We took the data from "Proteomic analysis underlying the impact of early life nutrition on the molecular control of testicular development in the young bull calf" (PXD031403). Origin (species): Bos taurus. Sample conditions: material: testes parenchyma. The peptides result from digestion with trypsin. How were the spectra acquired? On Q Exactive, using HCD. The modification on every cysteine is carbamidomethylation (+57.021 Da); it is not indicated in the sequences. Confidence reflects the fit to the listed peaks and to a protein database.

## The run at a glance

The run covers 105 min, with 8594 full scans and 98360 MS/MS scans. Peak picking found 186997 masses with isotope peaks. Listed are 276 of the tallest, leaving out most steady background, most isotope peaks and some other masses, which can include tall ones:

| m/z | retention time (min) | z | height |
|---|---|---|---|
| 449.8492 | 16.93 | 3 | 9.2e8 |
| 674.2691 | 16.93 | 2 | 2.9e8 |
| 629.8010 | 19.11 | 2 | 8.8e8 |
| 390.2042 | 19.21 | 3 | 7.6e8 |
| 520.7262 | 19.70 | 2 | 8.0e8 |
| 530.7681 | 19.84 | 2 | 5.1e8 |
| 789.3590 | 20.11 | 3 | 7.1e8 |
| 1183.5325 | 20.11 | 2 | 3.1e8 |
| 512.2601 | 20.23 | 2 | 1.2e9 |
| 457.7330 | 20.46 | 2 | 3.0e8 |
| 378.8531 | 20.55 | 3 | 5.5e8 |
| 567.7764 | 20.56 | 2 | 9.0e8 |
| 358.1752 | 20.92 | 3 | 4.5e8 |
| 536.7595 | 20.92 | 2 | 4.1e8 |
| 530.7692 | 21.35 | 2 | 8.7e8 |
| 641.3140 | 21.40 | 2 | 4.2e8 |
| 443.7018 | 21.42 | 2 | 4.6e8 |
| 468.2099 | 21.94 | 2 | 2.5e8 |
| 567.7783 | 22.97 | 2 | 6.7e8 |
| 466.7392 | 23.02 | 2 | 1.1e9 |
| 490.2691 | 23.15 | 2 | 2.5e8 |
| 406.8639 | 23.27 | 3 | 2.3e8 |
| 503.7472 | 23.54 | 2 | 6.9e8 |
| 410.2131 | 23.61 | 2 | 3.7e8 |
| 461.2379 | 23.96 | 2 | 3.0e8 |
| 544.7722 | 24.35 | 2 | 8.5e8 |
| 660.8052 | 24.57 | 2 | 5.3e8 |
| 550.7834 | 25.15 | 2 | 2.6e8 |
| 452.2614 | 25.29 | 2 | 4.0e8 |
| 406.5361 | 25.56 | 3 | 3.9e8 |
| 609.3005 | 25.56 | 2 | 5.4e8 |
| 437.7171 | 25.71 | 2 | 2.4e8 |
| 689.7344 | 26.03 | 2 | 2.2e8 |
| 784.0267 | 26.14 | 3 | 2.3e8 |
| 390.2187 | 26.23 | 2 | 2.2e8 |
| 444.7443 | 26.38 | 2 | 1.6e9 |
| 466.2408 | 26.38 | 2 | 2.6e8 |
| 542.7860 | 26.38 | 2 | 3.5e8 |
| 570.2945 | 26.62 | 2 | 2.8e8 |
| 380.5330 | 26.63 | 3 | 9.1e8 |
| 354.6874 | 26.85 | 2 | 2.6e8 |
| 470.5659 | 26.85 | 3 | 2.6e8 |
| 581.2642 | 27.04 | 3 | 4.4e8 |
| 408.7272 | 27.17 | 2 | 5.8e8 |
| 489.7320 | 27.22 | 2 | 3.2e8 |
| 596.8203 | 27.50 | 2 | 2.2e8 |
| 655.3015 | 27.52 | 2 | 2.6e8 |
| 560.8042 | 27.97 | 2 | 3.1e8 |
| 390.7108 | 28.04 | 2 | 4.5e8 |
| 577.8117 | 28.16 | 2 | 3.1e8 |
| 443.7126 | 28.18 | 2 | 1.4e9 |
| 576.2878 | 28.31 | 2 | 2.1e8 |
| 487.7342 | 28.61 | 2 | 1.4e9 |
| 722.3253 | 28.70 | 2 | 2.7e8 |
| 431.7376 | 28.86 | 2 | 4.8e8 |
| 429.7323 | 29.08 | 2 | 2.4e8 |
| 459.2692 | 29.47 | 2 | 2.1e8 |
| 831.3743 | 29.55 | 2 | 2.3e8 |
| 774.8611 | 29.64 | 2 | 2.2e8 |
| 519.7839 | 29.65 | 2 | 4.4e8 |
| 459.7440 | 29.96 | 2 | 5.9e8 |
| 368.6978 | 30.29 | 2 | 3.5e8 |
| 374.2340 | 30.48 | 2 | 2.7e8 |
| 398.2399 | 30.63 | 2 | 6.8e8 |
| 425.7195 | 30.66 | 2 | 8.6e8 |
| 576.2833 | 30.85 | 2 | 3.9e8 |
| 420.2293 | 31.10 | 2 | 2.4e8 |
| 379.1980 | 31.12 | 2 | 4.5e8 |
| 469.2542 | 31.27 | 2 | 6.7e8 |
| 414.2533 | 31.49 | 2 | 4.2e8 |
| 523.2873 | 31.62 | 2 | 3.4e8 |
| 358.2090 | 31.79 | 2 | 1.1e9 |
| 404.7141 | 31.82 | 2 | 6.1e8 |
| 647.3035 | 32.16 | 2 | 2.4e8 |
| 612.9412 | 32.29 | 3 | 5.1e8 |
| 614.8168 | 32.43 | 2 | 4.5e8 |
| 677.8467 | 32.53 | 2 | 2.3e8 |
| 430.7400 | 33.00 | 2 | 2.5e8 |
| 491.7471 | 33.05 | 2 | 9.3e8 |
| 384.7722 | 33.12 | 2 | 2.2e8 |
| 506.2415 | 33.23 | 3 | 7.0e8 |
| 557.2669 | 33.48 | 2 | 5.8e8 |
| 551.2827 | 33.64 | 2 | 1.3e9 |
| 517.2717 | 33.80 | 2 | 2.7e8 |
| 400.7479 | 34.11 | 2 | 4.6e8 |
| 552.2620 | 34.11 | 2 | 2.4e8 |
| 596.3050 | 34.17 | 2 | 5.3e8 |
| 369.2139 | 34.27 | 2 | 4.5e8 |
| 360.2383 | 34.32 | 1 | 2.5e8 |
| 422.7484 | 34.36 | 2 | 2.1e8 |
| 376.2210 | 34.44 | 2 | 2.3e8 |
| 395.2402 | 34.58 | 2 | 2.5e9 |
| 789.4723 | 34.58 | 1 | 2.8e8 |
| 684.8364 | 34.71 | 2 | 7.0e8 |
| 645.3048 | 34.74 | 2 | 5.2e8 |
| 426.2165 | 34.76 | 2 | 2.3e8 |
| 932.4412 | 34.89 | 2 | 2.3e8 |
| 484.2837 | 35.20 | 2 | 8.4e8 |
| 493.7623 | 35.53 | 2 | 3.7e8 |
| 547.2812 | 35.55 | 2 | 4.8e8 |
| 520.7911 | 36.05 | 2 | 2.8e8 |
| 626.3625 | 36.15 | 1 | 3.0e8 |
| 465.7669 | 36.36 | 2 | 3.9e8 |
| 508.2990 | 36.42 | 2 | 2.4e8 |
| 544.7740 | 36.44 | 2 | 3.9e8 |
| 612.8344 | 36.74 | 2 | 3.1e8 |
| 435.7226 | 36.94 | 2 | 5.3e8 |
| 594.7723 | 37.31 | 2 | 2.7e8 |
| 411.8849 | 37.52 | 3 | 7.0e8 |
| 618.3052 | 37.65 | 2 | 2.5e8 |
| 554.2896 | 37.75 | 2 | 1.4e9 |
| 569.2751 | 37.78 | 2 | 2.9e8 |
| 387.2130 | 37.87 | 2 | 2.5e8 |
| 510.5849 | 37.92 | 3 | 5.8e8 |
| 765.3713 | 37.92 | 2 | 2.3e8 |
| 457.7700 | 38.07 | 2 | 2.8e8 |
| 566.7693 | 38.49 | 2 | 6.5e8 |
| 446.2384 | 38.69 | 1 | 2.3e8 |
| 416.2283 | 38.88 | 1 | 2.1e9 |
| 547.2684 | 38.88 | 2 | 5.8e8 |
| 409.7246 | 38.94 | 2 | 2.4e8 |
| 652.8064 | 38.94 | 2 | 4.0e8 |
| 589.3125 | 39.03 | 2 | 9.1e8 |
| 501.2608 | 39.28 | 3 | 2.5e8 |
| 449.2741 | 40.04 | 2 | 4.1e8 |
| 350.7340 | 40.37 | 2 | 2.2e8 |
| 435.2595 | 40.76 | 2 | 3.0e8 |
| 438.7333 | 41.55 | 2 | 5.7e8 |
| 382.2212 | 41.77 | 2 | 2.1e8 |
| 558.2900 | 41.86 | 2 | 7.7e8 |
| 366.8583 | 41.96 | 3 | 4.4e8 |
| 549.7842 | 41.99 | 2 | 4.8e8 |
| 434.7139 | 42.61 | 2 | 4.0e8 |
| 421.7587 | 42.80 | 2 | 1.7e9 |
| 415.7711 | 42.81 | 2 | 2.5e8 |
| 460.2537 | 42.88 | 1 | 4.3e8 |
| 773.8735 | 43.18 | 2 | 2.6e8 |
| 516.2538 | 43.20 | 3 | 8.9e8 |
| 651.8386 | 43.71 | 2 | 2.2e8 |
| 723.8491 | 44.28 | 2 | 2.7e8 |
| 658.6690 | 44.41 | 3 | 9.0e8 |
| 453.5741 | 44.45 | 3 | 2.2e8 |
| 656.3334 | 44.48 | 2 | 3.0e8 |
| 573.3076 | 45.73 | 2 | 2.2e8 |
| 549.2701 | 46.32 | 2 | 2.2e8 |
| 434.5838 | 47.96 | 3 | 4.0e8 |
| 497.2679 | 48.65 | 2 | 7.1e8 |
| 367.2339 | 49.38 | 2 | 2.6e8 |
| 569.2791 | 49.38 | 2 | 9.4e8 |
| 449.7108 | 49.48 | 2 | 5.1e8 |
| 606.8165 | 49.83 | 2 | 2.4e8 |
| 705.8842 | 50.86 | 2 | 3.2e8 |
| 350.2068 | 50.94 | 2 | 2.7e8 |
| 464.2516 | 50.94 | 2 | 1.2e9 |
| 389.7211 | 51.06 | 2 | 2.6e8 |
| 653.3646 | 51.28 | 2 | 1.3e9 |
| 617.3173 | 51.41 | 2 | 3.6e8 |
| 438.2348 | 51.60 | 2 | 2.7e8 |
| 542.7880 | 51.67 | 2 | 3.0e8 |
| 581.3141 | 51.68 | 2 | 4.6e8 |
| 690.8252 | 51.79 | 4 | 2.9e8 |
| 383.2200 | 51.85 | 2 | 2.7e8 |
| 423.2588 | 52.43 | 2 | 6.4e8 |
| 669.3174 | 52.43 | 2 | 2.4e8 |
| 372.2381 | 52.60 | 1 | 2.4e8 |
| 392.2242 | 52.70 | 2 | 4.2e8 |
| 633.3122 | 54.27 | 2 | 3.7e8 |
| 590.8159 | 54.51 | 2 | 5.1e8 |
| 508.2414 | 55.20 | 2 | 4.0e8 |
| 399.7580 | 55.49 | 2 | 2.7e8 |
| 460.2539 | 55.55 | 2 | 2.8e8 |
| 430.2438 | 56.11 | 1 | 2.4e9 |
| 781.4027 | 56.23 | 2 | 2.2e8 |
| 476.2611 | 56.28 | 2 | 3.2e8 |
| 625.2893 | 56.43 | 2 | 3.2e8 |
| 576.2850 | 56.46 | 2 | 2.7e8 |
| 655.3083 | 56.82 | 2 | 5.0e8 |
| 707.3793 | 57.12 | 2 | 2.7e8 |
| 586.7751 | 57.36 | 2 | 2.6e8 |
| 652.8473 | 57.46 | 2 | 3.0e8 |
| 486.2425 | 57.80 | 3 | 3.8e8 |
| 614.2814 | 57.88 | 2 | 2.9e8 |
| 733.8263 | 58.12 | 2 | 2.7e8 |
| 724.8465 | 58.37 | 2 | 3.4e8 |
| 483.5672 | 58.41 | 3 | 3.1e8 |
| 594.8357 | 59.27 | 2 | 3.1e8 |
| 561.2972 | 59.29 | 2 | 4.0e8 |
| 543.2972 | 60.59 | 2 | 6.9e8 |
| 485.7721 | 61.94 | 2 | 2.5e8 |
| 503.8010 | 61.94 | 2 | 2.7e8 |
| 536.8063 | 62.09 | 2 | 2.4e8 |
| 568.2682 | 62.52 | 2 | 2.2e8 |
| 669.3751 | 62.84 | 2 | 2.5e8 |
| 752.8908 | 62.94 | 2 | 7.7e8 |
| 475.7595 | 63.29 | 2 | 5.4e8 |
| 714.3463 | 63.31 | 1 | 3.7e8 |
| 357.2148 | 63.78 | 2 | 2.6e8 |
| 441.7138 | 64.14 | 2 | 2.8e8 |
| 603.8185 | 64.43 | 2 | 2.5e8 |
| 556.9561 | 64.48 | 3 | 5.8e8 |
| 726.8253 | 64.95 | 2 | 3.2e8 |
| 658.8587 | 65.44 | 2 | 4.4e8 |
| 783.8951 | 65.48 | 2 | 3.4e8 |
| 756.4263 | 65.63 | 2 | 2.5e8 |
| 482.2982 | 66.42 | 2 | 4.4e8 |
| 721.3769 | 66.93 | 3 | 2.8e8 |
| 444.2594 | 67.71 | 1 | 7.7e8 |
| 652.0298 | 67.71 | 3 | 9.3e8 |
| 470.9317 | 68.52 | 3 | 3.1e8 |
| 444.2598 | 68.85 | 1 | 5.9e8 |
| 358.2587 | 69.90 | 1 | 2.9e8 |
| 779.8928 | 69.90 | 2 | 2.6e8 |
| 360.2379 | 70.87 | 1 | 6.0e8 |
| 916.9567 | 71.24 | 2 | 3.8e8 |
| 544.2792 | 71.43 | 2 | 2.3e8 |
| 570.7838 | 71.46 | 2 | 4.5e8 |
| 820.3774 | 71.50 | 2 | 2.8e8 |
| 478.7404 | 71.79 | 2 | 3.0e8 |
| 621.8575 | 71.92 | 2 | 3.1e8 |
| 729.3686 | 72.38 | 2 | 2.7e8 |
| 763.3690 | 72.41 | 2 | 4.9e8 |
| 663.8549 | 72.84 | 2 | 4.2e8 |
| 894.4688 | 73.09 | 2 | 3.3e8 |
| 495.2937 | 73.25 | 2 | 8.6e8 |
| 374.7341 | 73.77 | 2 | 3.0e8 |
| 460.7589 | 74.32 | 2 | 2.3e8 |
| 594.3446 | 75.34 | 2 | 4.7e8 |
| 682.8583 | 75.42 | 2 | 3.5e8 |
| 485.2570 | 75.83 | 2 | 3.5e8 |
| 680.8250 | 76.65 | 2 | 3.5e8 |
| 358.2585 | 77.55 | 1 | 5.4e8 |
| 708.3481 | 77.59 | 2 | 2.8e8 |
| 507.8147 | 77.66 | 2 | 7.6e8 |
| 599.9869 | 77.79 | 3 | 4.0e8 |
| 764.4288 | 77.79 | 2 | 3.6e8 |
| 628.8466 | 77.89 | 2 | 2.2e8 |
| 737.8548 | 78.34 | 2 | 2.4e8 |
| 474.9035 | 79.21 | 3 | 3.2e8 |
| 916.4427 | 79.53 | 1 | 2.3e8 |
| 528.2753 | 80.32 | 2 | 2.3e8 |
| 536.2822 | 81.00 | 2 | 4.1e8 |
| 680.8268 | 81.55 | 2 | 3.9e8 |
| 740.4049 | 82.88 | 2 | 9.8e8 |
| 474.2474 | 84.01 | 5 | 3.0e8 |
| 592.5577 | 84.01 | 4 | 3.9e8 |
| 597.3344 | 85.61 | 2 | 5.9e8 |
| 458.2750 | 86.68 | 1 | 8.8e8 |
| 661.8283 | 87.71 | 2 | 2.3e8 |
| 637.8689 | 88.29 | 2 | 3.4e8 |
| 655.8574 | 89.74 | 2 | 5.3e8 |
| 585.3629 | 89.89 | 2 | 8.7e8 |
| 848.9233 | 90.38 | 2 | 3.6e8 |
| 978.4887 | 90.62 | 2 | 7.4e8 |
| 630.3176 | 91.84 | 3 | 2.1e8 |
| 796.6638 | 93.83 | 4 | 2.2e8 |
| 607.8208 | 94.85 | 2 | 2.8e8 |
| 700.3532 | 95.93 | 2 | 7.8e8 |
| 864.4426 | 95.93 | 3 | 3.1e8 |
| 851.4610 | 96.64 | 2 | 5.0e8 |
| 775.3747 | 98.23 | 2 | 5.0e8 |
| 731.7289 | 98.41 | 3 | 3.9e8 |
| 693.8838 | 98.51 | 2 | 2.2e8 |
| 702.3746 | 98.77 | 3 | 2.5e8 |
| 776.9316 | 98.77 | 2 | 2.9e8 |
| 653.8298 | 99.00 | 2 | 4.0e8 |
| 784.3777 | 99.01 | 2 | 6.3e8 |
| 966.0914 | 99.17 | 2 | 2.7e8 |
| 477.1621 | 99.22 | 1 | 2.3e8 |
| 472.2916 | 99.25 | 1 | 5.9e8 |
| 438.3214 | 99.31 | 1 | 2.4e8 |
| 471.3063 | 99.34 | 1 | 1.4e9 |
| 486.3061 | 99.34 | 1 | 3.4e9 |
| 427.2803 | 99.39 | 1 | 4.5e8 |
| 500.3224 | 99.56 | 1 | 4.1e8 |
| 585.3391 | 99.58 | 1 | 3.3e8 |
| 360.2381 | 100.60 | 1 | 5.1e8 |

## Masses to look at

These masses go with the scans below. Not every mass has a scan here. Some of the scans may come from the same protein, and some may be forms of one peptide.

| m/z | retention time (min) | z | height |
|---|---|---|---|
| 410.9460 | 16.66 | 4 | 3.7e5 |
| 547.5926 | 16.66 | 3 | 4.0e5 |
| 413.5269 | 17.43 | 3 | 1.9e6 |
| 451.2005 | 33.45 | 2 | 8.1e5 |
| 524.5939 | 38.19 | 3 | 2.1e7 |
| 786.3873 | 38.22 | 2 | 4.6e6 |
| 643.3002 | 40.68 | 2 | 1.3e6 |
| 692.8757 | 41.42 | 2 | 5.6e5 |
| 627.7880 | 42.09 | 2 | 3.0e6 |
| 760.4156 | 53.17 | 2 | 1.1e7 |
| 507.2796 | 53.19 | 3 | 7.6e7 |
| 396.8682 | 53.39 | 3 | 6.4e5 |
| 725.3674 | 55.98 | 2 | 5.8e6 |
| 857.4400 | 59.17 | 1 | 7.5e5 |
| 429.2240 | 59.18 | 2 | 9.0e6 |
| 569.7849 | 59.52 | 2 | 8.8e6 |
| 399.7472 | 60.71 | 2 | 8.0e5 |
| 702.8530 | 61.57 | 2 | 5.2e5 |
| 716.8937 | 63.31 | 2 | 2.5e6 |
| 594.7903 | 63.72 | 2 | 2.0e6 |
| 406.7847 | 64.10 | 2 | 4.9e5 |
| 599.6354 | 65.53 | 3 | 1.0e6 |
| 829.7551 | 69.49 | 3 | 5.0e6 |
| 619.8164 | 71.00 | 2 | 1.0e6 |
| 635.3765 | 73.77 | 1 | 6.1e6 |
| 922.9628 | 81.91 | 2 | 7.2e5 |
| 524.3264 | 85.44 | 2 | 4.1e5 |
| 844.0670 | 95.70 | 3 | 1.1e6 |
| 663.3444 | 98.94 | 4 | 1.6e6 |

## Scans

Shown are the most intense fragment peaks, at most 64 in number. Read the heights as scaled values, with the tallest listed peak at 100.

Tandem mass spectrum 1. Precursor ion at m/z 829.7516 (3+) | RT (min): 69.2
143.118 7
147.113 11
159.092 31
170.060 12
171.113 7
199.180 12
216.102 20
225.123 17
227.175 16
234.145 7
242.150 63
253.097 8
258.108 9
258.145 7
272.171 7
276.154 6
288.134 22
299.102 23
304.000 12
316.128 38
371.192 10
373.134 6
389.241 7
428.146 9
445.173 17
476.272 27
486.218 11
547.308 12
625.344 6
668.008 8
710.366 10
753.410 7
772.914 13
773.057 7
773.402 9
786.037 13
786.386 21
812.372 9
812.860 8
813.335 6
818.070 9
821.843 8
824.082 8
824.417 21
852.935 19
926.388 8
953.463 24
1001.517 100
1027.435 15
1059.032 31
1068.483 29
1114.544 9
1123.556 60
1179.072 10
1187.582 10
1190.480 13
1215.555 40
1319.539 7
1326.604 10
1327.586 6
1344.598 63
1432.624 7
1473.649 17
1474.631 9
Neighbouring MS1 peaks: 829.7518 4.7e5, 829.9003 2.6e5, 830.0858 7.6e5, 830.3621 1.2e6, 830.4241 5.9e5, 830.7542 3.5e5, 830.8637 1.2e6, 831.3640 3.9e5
Marked peaks: 147.113 y1 | 234.145 y2 | 476.272 y4 | 772.914 y15^2 | 852.935 y16^2 | 1001.517 y19^2 | 1059.032 y20^2 | 1123.556 y21^2 | 1187.582 y22^2 | 242.150 b2 | 371.192 b3 | 486.218 b4 | 1114.544 y21-H2O^2 | 1179.072 y22-NH3^2 | 225.123 b2-NH3 | 926.388 b8-NH3 | 812.372 b15-H2O^2 | 812.860 b15-NH3^2 | 824.082 prec-NH3^3 | 258.145 internal-VSA | 373.134 internal-QED
Leading candidate: IQEDPSLCGDRPSVSAVTVELSK
Conf.: high, 90%
Probable second peptide in the scan: WEEFDENYASLEK/2 at m/z 830.36, with 276.154 y2 | 316.128 b2 | 389.241 y3 | 445.173 b3 | 547.308 y5 | 824.417 y7 | 953.463 y8 | 1068.483 y9 | 1215.555 y10 | 1344.598 y11

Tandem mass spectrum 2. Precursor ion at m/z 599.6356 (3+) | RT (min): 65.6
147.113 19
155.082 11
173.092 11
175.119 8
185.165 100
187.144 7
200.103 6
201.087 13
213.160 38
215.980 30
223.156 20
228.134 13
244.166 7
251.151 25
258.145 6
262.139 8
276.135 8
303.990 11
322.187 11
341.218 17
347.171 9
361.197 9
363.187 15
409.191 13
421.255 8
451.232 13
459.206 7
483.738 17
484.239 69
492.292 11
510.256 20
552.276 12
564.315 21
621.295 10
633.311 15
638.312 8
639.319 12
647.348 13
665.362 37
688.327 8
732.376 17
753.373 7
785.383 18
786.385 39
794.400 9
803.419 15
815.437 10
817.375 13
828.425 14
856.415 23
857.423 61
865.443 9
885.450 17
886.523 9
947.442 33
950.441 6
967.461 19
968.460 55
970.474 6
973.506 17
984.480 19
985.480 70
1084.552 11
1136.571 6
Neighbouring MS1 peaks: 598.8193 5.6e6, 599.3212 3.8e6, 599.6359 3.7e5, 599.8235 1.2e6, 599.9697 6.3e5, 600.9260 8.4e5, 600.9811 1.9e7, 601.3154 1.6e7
Marked peaks: 147.113 y1 | 633.311 y5 | 732.376 y6 | 803.419 y7 | 173.092 b2 | 552.276 b5 | 665.362 b6 | 794.400 b7 | 865.443 b8 | 258.145 y2-H2O | 786.385 y7-NH3 | 985.480 y9-H2O | 155.082 b2-H2O | 647.348 b6-H2O | 638.312 b12-H2O^2 | 451.232 internal-AHEL
Leading candidate: TAHELIEAEAVEDIEK
Conf.: very high, 99%
Probable second peptide in the scan: LVQAFQFTDK/2 at m/z 598.82, with 213.160 b2 | 262.139 y2 | 341.218 b3 | 363.187 y3 | 510.256 y4 | 785.383 y6 | 856.415 y7 | 984.480 y8

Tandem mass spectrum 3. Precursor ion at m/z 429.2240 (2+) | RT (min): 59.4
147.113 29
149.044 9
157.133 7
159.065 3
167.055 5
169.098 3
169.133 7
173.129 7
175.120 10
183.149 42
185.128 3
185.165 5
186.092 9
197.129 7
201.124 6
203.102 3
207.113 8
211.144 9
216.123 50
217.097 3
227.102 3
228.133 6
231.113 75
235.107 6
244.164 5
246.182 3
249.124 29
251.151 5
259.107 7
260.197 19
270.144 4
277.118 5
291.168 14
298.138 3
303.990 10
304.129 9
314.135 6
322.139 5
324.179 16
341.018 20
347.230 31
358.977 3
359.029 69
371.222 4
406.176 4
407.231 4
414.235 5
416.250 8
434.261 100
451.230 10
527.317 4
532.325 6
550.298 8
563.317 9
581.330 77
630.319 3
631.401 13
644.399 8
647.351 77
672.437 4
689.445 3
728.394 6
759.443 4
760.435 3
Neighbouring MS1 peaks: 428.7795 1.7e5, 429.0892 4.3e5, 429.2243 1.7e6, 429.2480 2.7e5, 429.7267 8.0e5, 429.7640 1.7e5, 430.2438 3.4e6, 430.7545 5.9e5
Marked peaks: 147.113 y1 | 260.197 y2 | 347.230 y3 | 434.261 y4 | 581.330 y5 | 291.168 y5^2 | 728.394 y6 | 277.118 b2 | 416.250 y4-H2O | 563.317 y5-H2O | 259.107 b2-H2O | 406.176 b3-H2O | 249.124 a2 | 304.129 internal-FSS-H2O | 322.139 internal-FSS
Leading candidate: EFFSSLK
Conf.: very high, 99%

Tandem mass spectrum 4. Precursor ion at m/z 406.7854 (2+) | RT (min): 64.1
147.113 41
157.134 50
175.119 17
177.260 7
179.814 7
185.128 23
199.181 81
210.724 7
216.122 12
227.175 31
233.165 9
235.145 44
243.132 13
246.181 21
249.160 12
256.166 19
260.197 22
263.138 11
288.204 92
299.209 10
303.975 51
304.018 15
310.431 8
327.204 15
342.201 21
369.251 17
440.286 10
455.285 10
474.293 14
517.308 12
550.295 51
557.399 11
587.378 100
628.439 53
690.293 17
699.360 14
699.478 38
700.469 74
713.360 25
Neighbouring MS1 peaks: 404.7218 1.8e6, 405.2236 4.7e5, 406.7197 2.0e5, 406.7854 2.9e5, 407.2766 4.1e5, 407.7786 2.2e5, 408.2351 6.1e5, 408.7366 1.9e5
Marked peaks: 147.113 y1 | 260.197 y2 | 557.399 y5 | 628.439 y6 | 699.478 y7 | 185.128 b2 | 256.166 b3 | 327.204 b4 | 440.286 b5 | 157.134 a2 | 299.209 a4 | 369.251 internal-AAII
Leading candidate: LAAAIILK
Conf.: very high, 98%

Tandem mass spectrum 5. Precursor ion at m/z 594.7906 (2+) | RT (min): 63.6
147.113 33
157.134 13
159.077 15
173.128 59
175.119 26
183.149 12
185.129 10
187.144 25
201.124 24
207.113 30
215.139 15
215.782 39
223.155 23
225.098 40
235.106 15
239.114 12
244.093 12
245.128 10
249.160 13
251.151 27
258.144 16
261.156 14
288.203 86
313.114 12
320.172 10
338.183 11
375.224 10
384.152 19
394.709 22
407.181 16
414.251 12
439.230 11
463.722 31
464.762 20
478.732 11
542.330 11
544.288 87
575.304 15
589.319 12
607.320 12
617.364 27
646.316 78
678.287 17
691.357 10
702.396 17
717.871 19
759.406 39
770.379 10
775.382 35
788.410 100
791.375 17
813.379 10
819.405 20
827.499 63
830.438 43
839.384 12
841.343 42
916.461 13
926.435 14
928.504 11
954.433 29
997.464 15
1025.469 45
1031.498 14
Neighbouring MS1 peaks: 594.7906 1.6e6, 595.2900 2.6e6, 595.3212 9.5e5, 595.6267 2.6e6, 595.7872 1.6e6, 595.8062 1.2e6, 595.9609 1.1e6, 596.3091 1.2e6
Marked peaks: 147.113 y1 | 261.156 y2 | 544.288 y4 | 691.357 y5 | 788.410 y6 | 394.709 y6^2 | 916.461 y8 | 159.077 b2 | 313.114 b4-NH3 | 384.152 b5-NH3 | 245.128 a3
Leading candidate: ASNGAPFPWNK
Conf.: high, 90%
Probable second peptide in the scan: AYDGRDYIALNEDLR/3 at m/z 595.29, with 175.119 y1 | 235.106 b2 | 288.203 y2 | 646.316 y5 | 678.287 b6 | 759.406 y6 | 830.438 y7 | 841.343 b7 | 954.433 b8 | 1025.469 b9

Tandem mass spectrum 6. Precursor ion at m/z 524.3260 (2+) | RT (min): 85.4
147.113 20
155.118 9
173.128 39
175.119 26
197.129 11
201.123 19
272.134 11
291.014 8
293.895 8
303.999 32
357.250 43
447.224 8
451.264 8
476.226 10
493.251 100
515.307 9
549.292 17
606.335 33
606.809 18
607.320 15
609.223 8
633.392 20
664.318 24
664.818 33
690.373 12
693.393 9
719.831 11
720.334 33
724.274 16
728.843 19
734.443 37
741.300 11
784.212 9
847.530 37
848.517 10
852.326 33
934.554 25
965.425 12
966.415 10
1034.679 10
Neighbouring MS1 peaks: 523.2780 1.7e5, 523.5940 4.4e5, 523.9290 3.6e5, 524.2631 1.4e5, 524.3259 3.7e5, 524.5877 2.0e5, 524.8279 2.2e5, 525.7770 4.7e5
Marked peaks: 147.113 y1 | 357.250 y3 | 633.392 y5 | 734.443 y6 | 847.530 y7 | 934.554 y8 | 201.123 b2 | 173.128 a2
Leading candidate: LSLTYLPIK
Conf.: very high, 99%

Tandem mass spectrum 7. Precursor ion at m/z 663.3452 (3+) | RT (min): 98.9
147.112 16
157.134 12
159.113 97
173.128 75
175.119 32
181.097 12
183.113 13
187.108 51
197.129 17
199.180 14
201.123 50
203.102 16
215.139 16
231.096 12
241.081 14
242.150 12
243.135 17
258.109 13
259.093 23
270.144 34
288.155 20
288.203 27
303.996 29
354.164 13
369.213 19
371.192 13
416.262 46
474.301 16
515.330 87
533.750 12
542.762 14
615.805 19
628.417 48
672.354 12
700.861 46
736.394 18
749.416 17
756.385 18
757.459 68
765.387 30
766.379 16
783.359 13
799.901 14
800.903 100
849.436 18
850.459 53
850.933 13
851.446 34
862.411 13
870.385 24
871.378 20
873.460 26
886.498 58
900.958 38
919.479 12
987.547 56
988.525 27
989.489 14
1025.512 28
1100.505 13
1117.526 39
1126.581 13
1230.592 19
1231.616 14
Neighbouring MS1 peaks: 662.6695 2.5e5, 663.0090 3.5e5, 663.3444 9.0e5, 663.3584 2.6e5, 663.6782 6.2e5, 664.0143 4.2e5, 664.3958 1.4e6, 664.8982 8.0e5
Marked peaks: 175.119 y1 | 474.301 y4 | 736.394 y6 | 873.460 y7 | 1117.526 y9 | 1230.592 y10 | 615.805 y10^2 | 672.354 y11^2 | 700.861 y12^2 | 765.387 y13^2 | 800.903 y14^2 | 900.958 y16^2 | 187.108 b2 | 288.155 b3 | 1100.505 y9-NH3 | 756.385 y13-H2O^2 | 270.144 b3-H2O | 369.213 b4-H2O | 159.113 a2 | 258.109 internal-AEG | 371.192 internal-AEGL
Leading candidate: SVTVAEGLIEDHFDVTVR isolated at M+1
Conf.: very high, 99%

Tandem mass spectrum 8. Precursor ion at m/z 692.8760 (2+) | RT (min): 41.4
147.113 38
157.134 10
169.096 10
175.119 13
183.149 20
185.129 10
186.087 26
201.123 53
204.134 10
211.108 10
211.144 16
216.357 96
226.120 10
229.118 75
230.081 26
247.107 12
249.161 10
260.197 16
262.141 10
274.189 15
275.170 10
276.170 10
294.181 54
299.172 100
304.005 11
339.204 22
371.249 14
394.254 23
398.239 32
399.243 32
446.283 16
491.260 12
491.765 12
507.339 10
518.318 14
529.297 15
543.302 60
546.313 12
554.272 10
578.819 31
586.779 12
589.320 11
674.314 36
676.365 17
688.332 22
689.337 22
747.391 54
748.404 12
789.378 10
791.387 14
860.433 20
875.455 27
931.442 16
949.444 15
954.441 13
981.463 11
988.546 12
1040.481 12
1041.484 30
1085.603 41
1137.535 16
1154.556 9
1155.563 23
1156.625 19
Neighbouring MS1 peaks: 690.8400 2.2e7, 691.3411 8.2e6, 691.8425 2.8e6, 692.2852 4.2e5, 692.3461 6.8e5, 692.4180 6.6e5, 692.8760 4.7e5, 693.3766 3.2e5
Marked peaks: 147.113 y1 | 204.134 y2 | 275.170 y3 | 589.320 y7 | 676.365 y8 | 747.391 y9 | 875.455 y10 | 988.546 y11 | 1085.603 y12 | 543.302 y12^2 | 1156.625 y13 | 578.819 y13^2 | 229.118 b2 | 211.108 b2-H2O | 201.123 a2 | 339.204 internal-PLQ
Leading candidate: EVAPLQASTGGVAGK
Conf.: very high, 99%

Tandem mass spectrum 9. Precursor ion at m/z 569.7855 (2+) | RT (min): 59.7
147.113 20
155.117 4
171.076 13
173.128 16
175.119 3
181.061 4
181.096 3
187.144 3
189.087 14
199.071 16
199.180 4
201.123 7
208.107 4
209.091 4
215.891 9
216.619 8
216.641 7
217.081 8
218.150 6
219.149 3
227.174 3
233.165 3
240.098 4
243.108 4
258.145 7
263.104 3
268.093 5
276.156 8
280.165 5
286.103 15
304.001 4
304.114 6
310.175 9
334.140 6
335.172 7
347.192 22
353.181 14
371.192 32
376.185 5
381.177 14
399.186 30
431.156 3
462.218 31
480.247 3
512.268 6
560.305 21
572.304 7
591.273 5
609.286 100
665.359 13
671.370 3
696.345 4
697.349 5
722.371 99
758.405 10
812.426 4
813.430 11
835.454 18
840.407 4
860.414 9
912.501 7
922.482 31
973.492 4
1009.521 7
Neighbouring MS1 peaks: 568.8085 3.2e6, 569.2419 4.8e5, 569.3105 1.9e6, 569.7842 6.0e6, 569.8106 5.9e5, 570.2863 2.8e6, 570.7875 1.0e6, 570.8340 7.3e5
Marked peaks: 147.113 y1 | 276.156 y2 | 347.192 y3 | 462.218 y4 | 609.286 y5 | 722.371 y6 | 835.454 y7 | 922.482 y8 | 1009.521 y9 | 217.081 b2 | 304.114 b3 | 258.145 y2-H2O | 591.273 y5-H2O | 199.071 b2-H2O | 286.103 b3-H2O | 399.186 b4-H2O | 512.268 b5-H2O | 189.087 a2 | 173.128 internal-SL-CO | 199.180 internal-LL-CO | 201.123 internal-SL | 227.174 internal-LL | 263.104 internal-FD | 334.140 internal-FDA | 376.185 internal-LFD
Leading candidate: ESSLLFDAEK
Conf.: very high, 99%

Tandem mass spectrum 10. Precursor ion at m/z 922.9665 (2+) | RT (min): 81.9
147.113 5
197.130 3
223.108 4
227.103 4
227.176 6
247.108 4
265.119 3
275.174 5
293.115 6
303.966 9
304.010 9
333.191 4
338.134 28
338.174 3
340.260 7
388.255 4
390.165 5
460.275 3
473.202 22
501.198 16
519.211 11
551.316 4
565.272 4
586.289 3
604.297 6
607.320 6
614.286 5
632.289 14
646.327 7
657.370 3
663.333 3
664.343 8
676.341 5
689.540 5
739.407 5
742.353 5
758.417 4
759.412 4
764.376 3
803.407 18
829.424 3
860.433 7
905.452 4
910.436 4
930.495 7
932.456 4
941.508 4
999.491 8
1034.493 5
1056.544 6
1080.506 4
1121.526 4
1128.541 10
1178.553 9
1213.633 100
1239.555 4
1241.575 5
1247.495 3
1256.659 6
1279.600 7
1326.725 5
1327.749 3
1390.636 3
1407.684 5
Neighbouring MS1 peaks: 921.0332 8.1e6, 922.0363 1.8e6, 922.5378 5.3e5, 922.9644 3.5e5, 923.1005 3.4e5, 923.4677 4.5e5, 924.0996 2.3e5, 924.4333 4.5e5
Marked peaks: 657.370 y7 | 758.417 y8 | 930.495 y10 | 1213.633 y12 | 607.320 y12^2 | 1326.725 y13 | 227.103 b2 | 519.211 b4 | 632.289 b5 | 338.134 b3-H2O | 501.198 b4-H2O | 614.286 b5-H2O | 604.297 a5 | 265.119 internal-EY-CO | 293.115 internal-EY | 390.165 internal-PEY
Leading candidate: EPEYIPWTATSGPAGIR
Conf.: high, 90%
Probable second peptide in the scan: AYHEQLSVAEITNACFEPANQM(ox)VK/3 at m/z 922.77, with 147.113 y1 | 742.353 b6 | 803.407 y7 | 932.456 y8 | 999.491 b9 | 1128.541 b10 | 1239.555 y10

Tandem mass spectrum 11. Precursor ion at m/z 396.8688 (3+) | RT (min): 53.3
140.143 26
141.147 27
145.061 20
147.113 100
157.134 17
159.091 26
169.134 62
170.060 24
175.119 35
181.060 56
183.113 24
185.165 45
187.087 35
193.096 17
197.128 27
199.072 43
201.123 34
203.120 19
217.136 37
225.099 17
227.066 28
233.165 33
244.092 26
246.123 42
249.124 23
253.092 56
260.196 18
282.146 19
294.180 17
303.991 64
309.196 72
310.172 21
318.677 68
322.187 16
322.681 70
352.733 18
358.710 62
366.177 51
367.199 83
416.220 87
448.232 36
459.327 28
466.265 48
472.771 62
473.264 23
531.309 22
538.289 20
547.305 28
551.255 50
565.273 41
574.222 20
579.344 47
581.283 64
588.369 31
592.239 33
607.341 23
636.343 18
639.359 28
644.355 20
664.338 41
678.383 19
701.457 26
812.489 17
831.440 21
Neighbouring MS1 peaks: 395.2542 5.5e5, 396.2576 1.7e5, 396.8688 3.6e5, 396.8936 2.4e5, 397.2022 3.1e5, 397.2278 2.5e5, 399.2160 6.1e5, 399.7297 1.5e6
Marked peaks: 147.113 y1 | 310.172 y2 | 367.199 y3 | 466.265 y4 | 579.344 y5 | 358.710 y6^2 | 831.440 y7 | 416.220 y7^2 | 472.771 y8^2 | 227.066 b2-H2O | 592.239 b5-H2O | 366.177 internal-LDH
Leading candidate: EDLDHLVGYK
Conf.: very high, 99%

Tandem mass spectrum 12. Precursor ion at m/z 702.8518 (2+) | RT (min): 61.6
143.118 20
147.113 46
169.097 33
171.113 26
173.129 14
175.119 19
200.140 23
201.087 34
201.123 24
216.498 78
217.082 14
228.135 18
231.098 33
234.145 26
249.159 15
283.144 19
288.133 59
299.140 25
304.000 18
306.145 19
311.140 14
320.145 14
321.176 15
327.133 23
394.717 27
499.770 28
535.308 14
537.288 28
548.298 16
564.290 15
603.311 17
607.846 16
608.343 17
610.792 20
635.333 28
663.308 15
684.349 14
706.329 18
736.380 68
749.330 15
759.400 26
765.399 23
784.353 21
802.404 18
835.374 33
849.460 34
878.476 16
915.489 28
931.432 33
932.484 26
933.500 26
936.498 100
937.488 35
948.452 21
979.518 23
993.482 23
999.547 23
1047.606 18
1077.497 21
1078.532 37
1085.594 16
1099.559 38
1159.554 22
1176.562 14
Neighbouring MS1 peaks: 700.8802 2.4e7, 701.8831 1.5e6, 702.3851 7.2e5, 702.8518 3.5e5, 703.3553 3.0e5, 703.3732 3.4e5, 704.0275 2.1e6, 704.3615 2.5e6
Marked peaks: 147.113 y1 | 234.145 y2 | 548.298 y5 | 635.333 y6 | 736.380 y7 | 849.460 y8 | 936.498 y9 | 1099.559 y10 | 306.145 b3 | 288.133 b3-H2O
Leading candidate: ASFYSLTSSNISK
Conf.: very high, 99%

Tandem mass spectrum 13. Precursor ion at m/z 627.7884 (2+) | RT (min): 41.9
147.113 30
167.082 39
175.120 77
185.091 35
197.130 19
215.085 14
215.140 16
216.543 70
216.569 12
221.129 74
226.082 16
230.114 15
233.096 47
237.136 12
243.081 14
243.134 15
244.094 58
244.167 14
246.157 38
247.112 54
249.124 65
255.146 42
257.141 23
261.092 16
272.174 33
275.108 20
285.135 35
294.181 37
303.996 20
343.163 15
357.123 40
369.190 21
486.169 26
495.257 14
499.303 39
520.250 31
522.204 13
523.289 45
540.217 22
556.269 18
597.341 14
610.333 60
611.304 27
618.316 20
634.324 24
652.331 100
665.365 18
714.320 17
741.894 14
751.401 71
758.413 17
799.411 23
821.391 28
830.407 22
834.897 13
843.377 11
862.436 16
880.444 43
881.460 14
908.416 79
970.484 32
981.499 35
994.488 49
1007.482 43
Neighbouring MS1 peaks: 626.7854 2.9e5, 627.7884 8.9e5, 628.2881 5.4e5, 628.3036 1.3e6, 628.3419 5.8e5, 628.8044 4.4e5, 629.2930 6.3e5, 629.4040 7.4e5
Marked peaks: 147.113 y1 | 294.181 y2 | 523.289 y4 | 652.331 y5 | 751.401 y6 | 880.444 y7 | 994.488 y8 | 261.092 b2 | 634.324 y5-H2O | 862.436 y7-H2O | 243.081 b2-H2O | 357.123 b3-H2O | 486.169 b4-H2O | 233.096 a2 | 343.163 internal-NEV
Leading candidate: EMNEVETQFK
Conf.: very high, 99%

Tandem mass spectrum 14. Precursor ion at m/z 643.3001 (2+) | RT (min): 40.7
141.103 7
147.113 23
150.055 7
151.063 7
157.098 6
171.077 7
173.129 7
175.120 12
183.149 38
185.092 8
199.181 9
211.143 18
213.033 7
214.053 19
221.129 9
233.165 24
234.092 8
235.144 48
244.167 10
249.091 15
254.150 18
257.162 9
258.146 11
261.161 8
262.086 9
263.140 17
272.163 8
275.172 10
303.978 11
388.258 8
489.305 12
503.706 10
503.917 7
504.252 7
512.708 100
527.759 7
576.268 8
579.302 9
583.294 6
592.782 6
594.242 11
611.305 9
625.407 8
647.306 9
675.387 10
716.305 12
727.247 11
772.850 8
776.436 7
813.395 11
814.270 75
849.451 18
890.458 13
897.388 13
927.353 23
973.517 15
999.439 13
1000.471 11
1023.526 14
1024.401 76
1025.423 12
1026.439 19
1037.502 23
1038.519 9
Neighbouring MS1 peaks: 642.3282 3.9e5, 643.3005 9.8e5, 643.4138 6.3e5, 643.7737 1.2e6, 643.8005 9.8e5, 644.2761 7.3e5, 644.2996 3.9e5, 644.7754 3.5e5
Marked peaks: 147.113 y1 | 275.172 y2 | 388.258 y3 | 489.305 y4 | 675.387 y5 | 776.436 y6 | 1037.502 y8 | 592.782 y9^2 | 249.091 b2 | 257.162 y2-H2O | 258.146 y2-NH3 | 973.517 y8-CH4SO | 185.092 b2-CH4SO | 611.305 prec-CH4SO^2
Leading candidate: TM(ox)M(ox)NTWTLQK
Conf.: high, 90%

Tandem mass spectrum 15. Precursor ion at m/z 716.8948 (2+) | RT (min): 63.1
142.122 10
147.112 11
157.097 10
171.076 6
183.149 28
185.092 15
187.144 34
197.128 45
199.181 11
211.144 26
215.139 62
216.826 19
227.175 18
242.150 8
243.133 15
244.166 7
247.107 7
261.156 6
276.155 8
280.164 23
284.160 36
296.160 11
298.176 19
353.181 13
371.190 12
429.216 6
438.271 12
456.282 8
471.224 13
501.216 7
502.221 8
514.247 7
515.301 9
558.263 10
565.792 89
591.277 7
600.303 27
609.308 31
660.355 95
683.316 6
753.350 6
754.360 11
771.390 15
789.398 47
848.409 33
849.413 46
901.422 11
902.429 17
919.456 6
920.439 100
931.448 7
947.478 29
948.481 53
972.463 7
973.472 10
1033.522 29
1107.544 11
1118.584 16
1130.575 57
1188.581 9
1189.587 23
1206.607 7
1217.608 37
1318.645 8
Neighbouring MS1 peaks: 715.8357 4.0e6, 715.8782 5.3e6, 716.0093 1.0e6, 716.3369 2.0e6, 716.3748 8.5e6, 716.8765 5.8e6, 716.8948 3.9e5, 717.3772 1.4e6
Marked peaks: 515.301 y5 | 919.456 y8 | 1107.544 y10 | 1206.607 y11 | 660.355 y12^2 | 227.175 b2 | 902.429 y8-NH3 | 1188.581 y11-H2O | 1189.587 y11-NH3 | 199.181 a2
Leading candidate: ILVSTQFEPTAAR
Conf.: high, 90%

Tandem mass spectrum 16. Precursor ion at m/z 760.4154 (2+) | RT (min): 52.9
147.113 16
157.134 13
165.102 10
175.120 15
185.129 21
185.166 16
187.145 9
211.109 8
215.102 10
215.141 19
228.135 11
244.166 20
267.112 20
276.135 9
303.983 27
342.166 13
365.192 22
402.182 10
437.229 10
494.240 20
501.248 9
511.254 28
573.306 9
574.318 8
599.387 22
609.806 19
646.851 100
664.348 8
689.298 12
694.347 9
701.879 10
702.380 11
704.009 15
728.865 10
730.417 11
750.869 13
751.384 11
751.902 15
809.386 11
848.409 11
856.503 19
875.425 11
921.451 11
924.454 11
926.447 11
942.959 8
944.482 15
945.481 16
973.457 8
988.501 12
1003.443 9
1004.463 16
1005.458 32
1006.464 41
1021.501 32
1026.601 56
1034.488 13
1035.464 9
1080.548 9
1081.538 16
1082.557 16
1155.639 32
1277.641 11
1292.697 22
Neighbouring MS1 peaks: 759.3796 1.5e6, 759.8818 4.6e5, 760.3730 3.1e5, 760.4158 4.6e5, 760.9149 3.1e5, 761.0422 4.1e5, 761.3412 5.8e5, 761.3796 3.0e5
Marked peaks: 175.120 y1 | 599.387 y5 | 856.503 y7 | 1026.601 y9 | 1155.639 y10 | 1292.697 y11 | 646.851 y11^2 | 228.135 b2 | 365.192 b3 | 494.240 b4 | 664.348 b6 | 921.451 b8 | 701.879 y12-H2O^2 | 702.380 y12-NH3^2 | 211.109 b2-NH3 | 501.248 b9-NH3^2 | 751.902 prec-NH3^2
Leading candidate: VQHEGLQEPLTLR
Conf.: very high, 99%

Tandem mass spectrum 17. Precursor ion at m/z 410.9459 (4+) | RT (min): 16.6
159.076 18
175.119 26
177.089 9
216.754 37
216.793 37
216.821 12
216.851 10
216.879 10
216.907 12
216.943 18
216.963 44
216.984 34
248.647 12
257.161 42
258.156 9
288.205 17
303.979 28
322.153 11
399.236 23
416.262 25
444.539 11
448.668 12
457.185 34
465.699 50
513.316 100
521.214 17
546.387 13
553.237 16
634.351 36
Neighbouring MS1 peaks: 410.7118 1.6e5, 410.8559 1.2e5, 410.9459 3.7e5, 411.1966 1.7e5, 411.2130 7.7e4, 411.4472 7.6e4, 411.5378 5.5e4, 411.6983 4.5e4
Marked peaks: 175.119 y1 | 288.205 y2 | 416.262 y3 | 513.316 y4 | 257.161 y4^2 | 457.185 b8^2 | 521.214 b9^2 | 399.236 y3-NH3 | 248.647 y4-NH3^2 | 448.668 b8-NH3^2
Leading candidate: KEDSHSNDQSPQIR
Conf.: high, 90%

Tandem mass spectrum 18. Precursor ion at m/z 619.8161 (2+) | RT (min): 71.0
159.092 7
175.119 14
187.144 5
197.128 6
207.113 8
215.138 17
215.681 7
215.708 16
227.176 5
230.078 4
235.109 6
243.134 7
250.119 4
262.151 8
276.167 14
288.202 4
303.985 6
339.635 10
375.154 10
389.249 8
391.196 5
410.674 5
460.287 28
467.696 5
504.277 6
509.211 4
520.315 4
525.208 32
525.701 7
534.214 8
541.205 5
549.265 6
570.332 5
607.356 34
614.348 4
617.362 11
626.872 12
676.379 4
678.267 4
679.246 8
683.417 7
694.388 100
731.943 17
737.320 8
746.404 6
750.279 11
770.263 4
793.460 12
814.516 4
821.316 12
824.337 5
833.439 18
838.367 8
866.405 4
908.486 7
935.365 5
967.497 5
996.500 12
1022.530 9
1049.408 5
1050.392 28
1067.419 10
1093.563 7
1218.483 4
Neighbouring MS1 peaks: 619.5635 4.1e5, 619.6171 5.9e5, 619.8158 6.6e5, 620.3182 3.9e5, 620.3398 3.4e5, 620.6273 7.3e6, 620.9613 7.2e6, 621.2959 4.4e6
Marked peaks: 175.119 y1 | 276.167 y2 | 391.196 y3 | 504.277 y4 | 617.362 y5 | 746.404 y6 | 833.439 y7 | 996.500 y8 | 243.134 b2 | 215.138 a2
Leading candidate: ELYSEILDTR
Conf.: very high, 99%
Probable second peptide in the scan: QDWEHAANDVSFATIR/3 at m/z 620.63, with 288.202 y2 | 389.249 y3 | 460.287 y4 | 607.356 y5 | 694.388 y6 | 793.460 y7 | 908.486 y8 | 1022.530 y9 | 1067.419 b9 | 1093.563 y10

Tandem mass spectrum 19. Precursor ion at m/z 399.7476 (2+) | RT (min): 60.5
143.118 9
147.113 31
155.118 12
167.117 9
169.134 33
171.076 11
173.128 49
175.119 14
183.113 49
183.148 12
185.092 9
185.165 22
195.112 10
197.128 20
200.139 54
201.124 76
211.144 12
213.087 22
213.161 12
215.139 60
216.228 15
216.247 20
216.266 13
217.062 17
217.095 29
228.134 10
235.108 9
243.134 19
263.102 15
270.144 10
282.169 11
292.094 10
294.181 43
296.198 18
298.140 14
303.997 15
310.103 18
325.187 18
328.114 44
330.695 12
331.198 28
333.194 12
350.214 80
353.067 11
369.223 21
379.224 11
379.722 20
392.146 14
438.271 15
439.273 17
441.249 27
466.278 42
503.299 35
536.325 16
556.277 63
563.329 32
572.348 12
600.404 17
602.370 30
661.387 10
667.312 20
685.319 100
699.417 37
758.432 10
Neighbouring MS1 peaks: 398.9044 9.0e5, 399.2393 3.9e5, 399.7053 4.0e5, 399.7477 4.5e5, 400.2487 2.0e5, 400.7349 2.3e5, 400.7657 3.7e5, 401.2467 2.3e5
Marked peaks: 147.113 y1 | 333.194 y2 | 503.299 y4 | 602.370 y5 | 699.417 y6 | 350.214 y6^2 | 197.128 b2 | 296.198 b3 | 169.134 a2
Leading candidate: VPVGLWK
Conf.: high, 90%

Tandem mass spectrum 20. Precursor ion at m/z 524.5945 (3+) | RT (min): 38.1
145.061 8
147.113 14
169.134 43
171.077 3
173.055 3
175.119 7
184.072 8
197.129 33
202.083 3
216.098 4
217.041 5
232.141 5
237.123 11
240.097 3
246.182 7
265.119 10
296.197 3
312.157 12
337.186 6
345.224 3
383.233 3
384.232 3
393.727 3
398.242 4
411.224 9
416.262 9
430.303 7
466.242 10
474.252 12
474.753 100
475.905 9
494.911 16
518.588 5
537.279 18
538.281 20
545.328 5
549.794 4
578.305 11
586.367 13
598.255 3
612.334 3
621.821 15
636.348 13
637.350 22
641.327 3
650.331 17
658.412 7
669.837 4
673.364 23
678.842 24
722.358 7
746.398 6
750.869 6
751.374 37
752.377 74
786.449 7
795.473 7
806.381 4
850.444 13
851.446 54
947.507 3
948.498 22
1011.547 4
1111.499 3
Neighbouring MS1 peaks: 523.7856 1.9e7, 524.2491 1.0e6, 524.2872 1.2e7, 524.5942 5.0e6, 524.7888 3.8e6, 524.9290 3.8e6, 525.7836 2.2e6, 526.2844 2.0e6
Marked peaks: 147.113 y1 | 246.182 y2 | 430.303 y4 | 545.328 y5 | 658.412 y6 | 795.473 y7 | 398.242 y7^2 | 1011.547 y9 | 549.794 y10^2 | 578.305 y11^2 | 621.821 y12^2 | 650.331 y13^2 | 678.842 y14^2 | 722.358 y15^2 | 750.869 y16^2 | 216.098 b3 | 641.327 y13-H2O^2 | 669.837 y14-H2O^2 | 598.255 b14-H2O^2 | 518.588 prec-H2O^3
Leading candidate: AGSGGSGSSEHLDALVK
Conf.: very high, 99%

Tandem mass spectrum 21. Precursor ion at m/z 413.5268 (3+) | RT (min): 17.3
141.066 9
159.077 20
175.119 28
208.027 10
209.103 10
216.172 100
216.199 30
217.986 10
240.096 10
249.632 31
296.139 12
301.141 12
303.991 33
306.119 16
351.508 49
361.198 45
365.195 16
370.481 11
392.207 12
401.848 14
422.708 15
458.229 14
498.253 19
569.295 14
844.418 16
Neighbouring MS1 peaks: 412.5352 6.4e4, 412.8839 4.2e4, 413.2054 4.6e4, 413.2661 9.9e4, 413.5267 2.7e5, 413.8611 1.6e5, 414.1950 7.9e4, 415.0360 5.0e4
Marked peaks: 175.119 y1 | 361.198 y2 | 498.253 y3 | 249.632 y3^2 | 569.295 y4 | 844.418 y7 | 422.708 y7^2 | 458.229 y8^2 | 351.508 y9^3 | 306.119 b3-H2O | 159.077 a2 | 296.139 a3 | 209.103 internal-HA
Leading candidate: GEHASSTAHWR
Conf.: very high, 99%

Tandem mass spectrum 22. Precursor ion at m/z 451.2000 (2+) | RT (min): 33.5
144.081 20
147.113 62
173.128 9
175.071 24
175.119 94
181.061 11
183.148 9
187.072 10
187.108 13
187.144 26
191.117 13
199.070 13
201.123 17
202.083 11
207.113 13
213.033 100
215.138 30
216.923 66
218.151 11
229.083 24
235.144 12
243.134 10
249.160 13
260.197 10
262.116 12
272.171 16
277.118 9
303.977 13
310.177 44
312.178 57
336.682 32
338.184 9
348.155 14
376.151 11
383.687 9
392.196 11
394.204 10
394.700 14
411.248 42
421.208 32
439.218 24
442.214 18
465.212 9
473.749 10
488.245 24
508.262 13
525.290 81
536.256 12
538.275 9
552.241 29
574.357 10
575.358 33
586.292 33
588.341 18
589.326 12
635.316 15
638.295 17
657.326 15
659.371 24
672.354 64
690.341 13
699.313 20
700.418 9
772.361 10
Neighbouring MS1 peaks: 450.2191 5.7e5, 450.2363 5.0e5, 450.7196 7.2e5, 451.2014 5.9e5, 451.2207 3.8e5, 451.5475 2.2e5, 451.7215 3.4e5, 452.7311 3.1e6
Marked peaks: 147.113 y1 | 310.177 y2 | 439.218 y3 | 586.292 y4 | 657.326 y5 | 772.361 y6 | 421.208 y3-H2O
Leading candidate: EDAFEYK
Conf.: high, 90%

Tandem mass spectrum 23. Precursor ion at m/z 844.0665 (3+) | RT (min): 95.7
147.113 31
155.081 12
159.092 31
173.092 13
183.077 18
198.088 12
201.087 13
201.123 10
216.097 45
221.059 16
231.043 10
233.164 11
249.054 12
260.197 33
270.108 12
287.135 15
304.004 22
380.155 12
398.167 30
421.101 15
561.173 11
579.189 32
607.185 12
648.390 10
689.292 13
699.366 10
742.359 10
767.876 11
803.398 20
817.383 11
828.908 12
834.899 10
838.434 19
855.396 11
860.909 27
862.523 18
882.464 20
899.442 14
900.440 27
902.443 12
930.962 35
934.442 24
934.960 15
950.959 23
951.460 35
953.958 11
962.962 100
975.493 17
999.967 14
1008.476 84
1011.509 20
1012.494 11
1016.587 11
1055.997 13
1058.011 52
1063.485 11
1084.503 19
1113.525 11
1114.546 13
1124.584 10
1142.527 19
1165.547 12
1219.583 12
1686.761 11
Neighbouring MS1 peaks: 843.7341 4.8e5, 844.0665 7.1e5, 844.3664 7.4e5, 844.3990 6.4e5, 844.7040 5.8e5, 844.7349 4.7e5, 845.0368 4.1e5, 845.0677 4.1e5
Marked peaks: 147.113 y1 | 260.197 y2 | 882.464 y7 | 1011.509 y8 | 1124.584 y9 | 699.366 y11^2 | 1686.761 y13 | 900.440 y14^2 | 950.959 y15^2 | 1008.476 y16^2 | 1058.011 y17^2 | 1165.547 y19^2 | 201.087 b2 | 834.899 y13-H2O^2 | 999.967 y16-NH3^2 | 1113.525 y18-NH3^2 | 183.077 b2-H2O | 270.108 b3-H2O | 398.167 b4-H2O | 173.092 a2 | 287.135 internal-ASQ | 951.460 y15^2 isotope
Leading candidate: EASQVDTICECLLEHEEQVLK
Conf.: very high, 99%

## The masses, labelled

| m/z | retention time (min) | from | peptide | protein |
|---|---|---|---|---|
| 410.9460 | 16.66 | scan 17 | KEDSHSNDQSPQIR | EML4 |
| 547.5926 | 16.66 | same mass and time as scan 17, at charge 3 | KEDSHSNDQSPQIR | EML4 |
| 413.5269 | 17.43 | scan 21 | GEHASSTAHWR | ERAP1 |
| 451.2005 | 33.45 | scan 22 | EDAFEYK | MPHOSPH10 |
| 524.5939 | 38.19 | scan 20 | AGSGGSGSSEHLDALVK | GLRX5 |
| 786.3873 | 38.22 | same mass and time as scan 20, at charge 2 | AGSGGSGSSEHLDALVK | GLRX5 |
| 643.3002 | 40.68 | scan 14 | TM(ox)M(ox)NTWTLQK | ERAP1 |
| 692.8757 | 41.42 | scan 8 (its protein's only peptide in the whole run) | EVAPLQASTGGVAGK | SLX9 (rests on one peptide) |
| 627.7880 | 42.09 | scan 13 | EMNEVETQFK | ERAP1 |
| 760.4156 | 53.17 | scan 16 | VQHEGLQEPLTLR | BOLA class I histocompatibility antigen, alpha chain BL3-7 (P13753) |
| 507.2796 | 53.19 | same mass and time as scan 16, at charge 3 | VQHEGLQEPLTLR | BOLA class I histocompatibility antigen, alpha chain BL3-7 (P13753) |
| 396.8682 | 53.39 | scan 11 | EDLDHLVGYK | NUDT15 |
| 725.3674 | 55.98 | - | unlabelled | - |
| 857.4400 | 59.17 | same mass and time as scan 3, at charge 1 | EFFSSLK | ERAP1 |
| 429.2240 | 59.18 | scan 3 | EFFSSLK | ERAP1 |
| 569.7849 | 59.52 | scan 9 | ESSLLFDAEK | ERAP1 |
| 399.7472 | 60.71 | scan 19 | VPVGLWK | MRPL28 |
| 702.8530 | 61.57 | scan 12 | ASFYSLTSSNISK | NUP133 |
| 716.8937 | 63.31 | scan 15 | ILVSTQFEPTAAR | a variant or close relative of ERAP1 |
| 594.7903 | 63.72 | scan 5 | ASNGAPFPWNK | ERAP1 |
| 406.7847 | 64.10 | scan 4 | LAAAIILK | NUP133 |
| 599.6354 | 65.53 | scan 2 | TAHELIEAEAVEDIEK | SLTM |
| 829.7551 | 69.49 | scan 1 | IQEDPSLCGDRPSVSAVTVELSK | a variant or close relative of COMMD9 |
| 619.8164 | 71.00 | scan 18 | ELYSEILDTR | MRPL28 |
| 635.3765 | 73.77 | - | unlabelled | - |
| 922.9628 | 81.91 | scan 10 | EPEYIPWTATSGPAGIR | NUP133 |
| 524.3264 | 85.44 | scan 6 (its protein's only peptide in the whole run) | LSLTYLPIK | LHCGR (rests on one peptide) |
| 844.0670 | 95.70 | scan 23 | EASQVDTICECLLEHEEQVLK | NUP133 |
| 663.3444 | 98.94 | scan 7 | SVTVAEGLIEDHFDVTVR isolated at M+1 | ERAP1 |

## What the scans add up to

- Scans 3, 5, 7, 9, 13, 14, 15 and 21: 8 peptides of Aminopeptidase (ERAP1, A0AAA9S835) or of its close relatives.
- Scans 4, 10, 12 and 23: 4 peptides of Nuclear pore complex protein Nup133 (NUP133, F1MM55). These scans cover residues 284-296, 647-654, 692-712 and 778-794 of its 1175 residues.
- Scans 18 and 19: 2 peptides of Large ribosomal subunit protein bL28m (MRPL28, Q2HJJ1). These scans cover residues 6-12 and 113-122 of its 256 residues.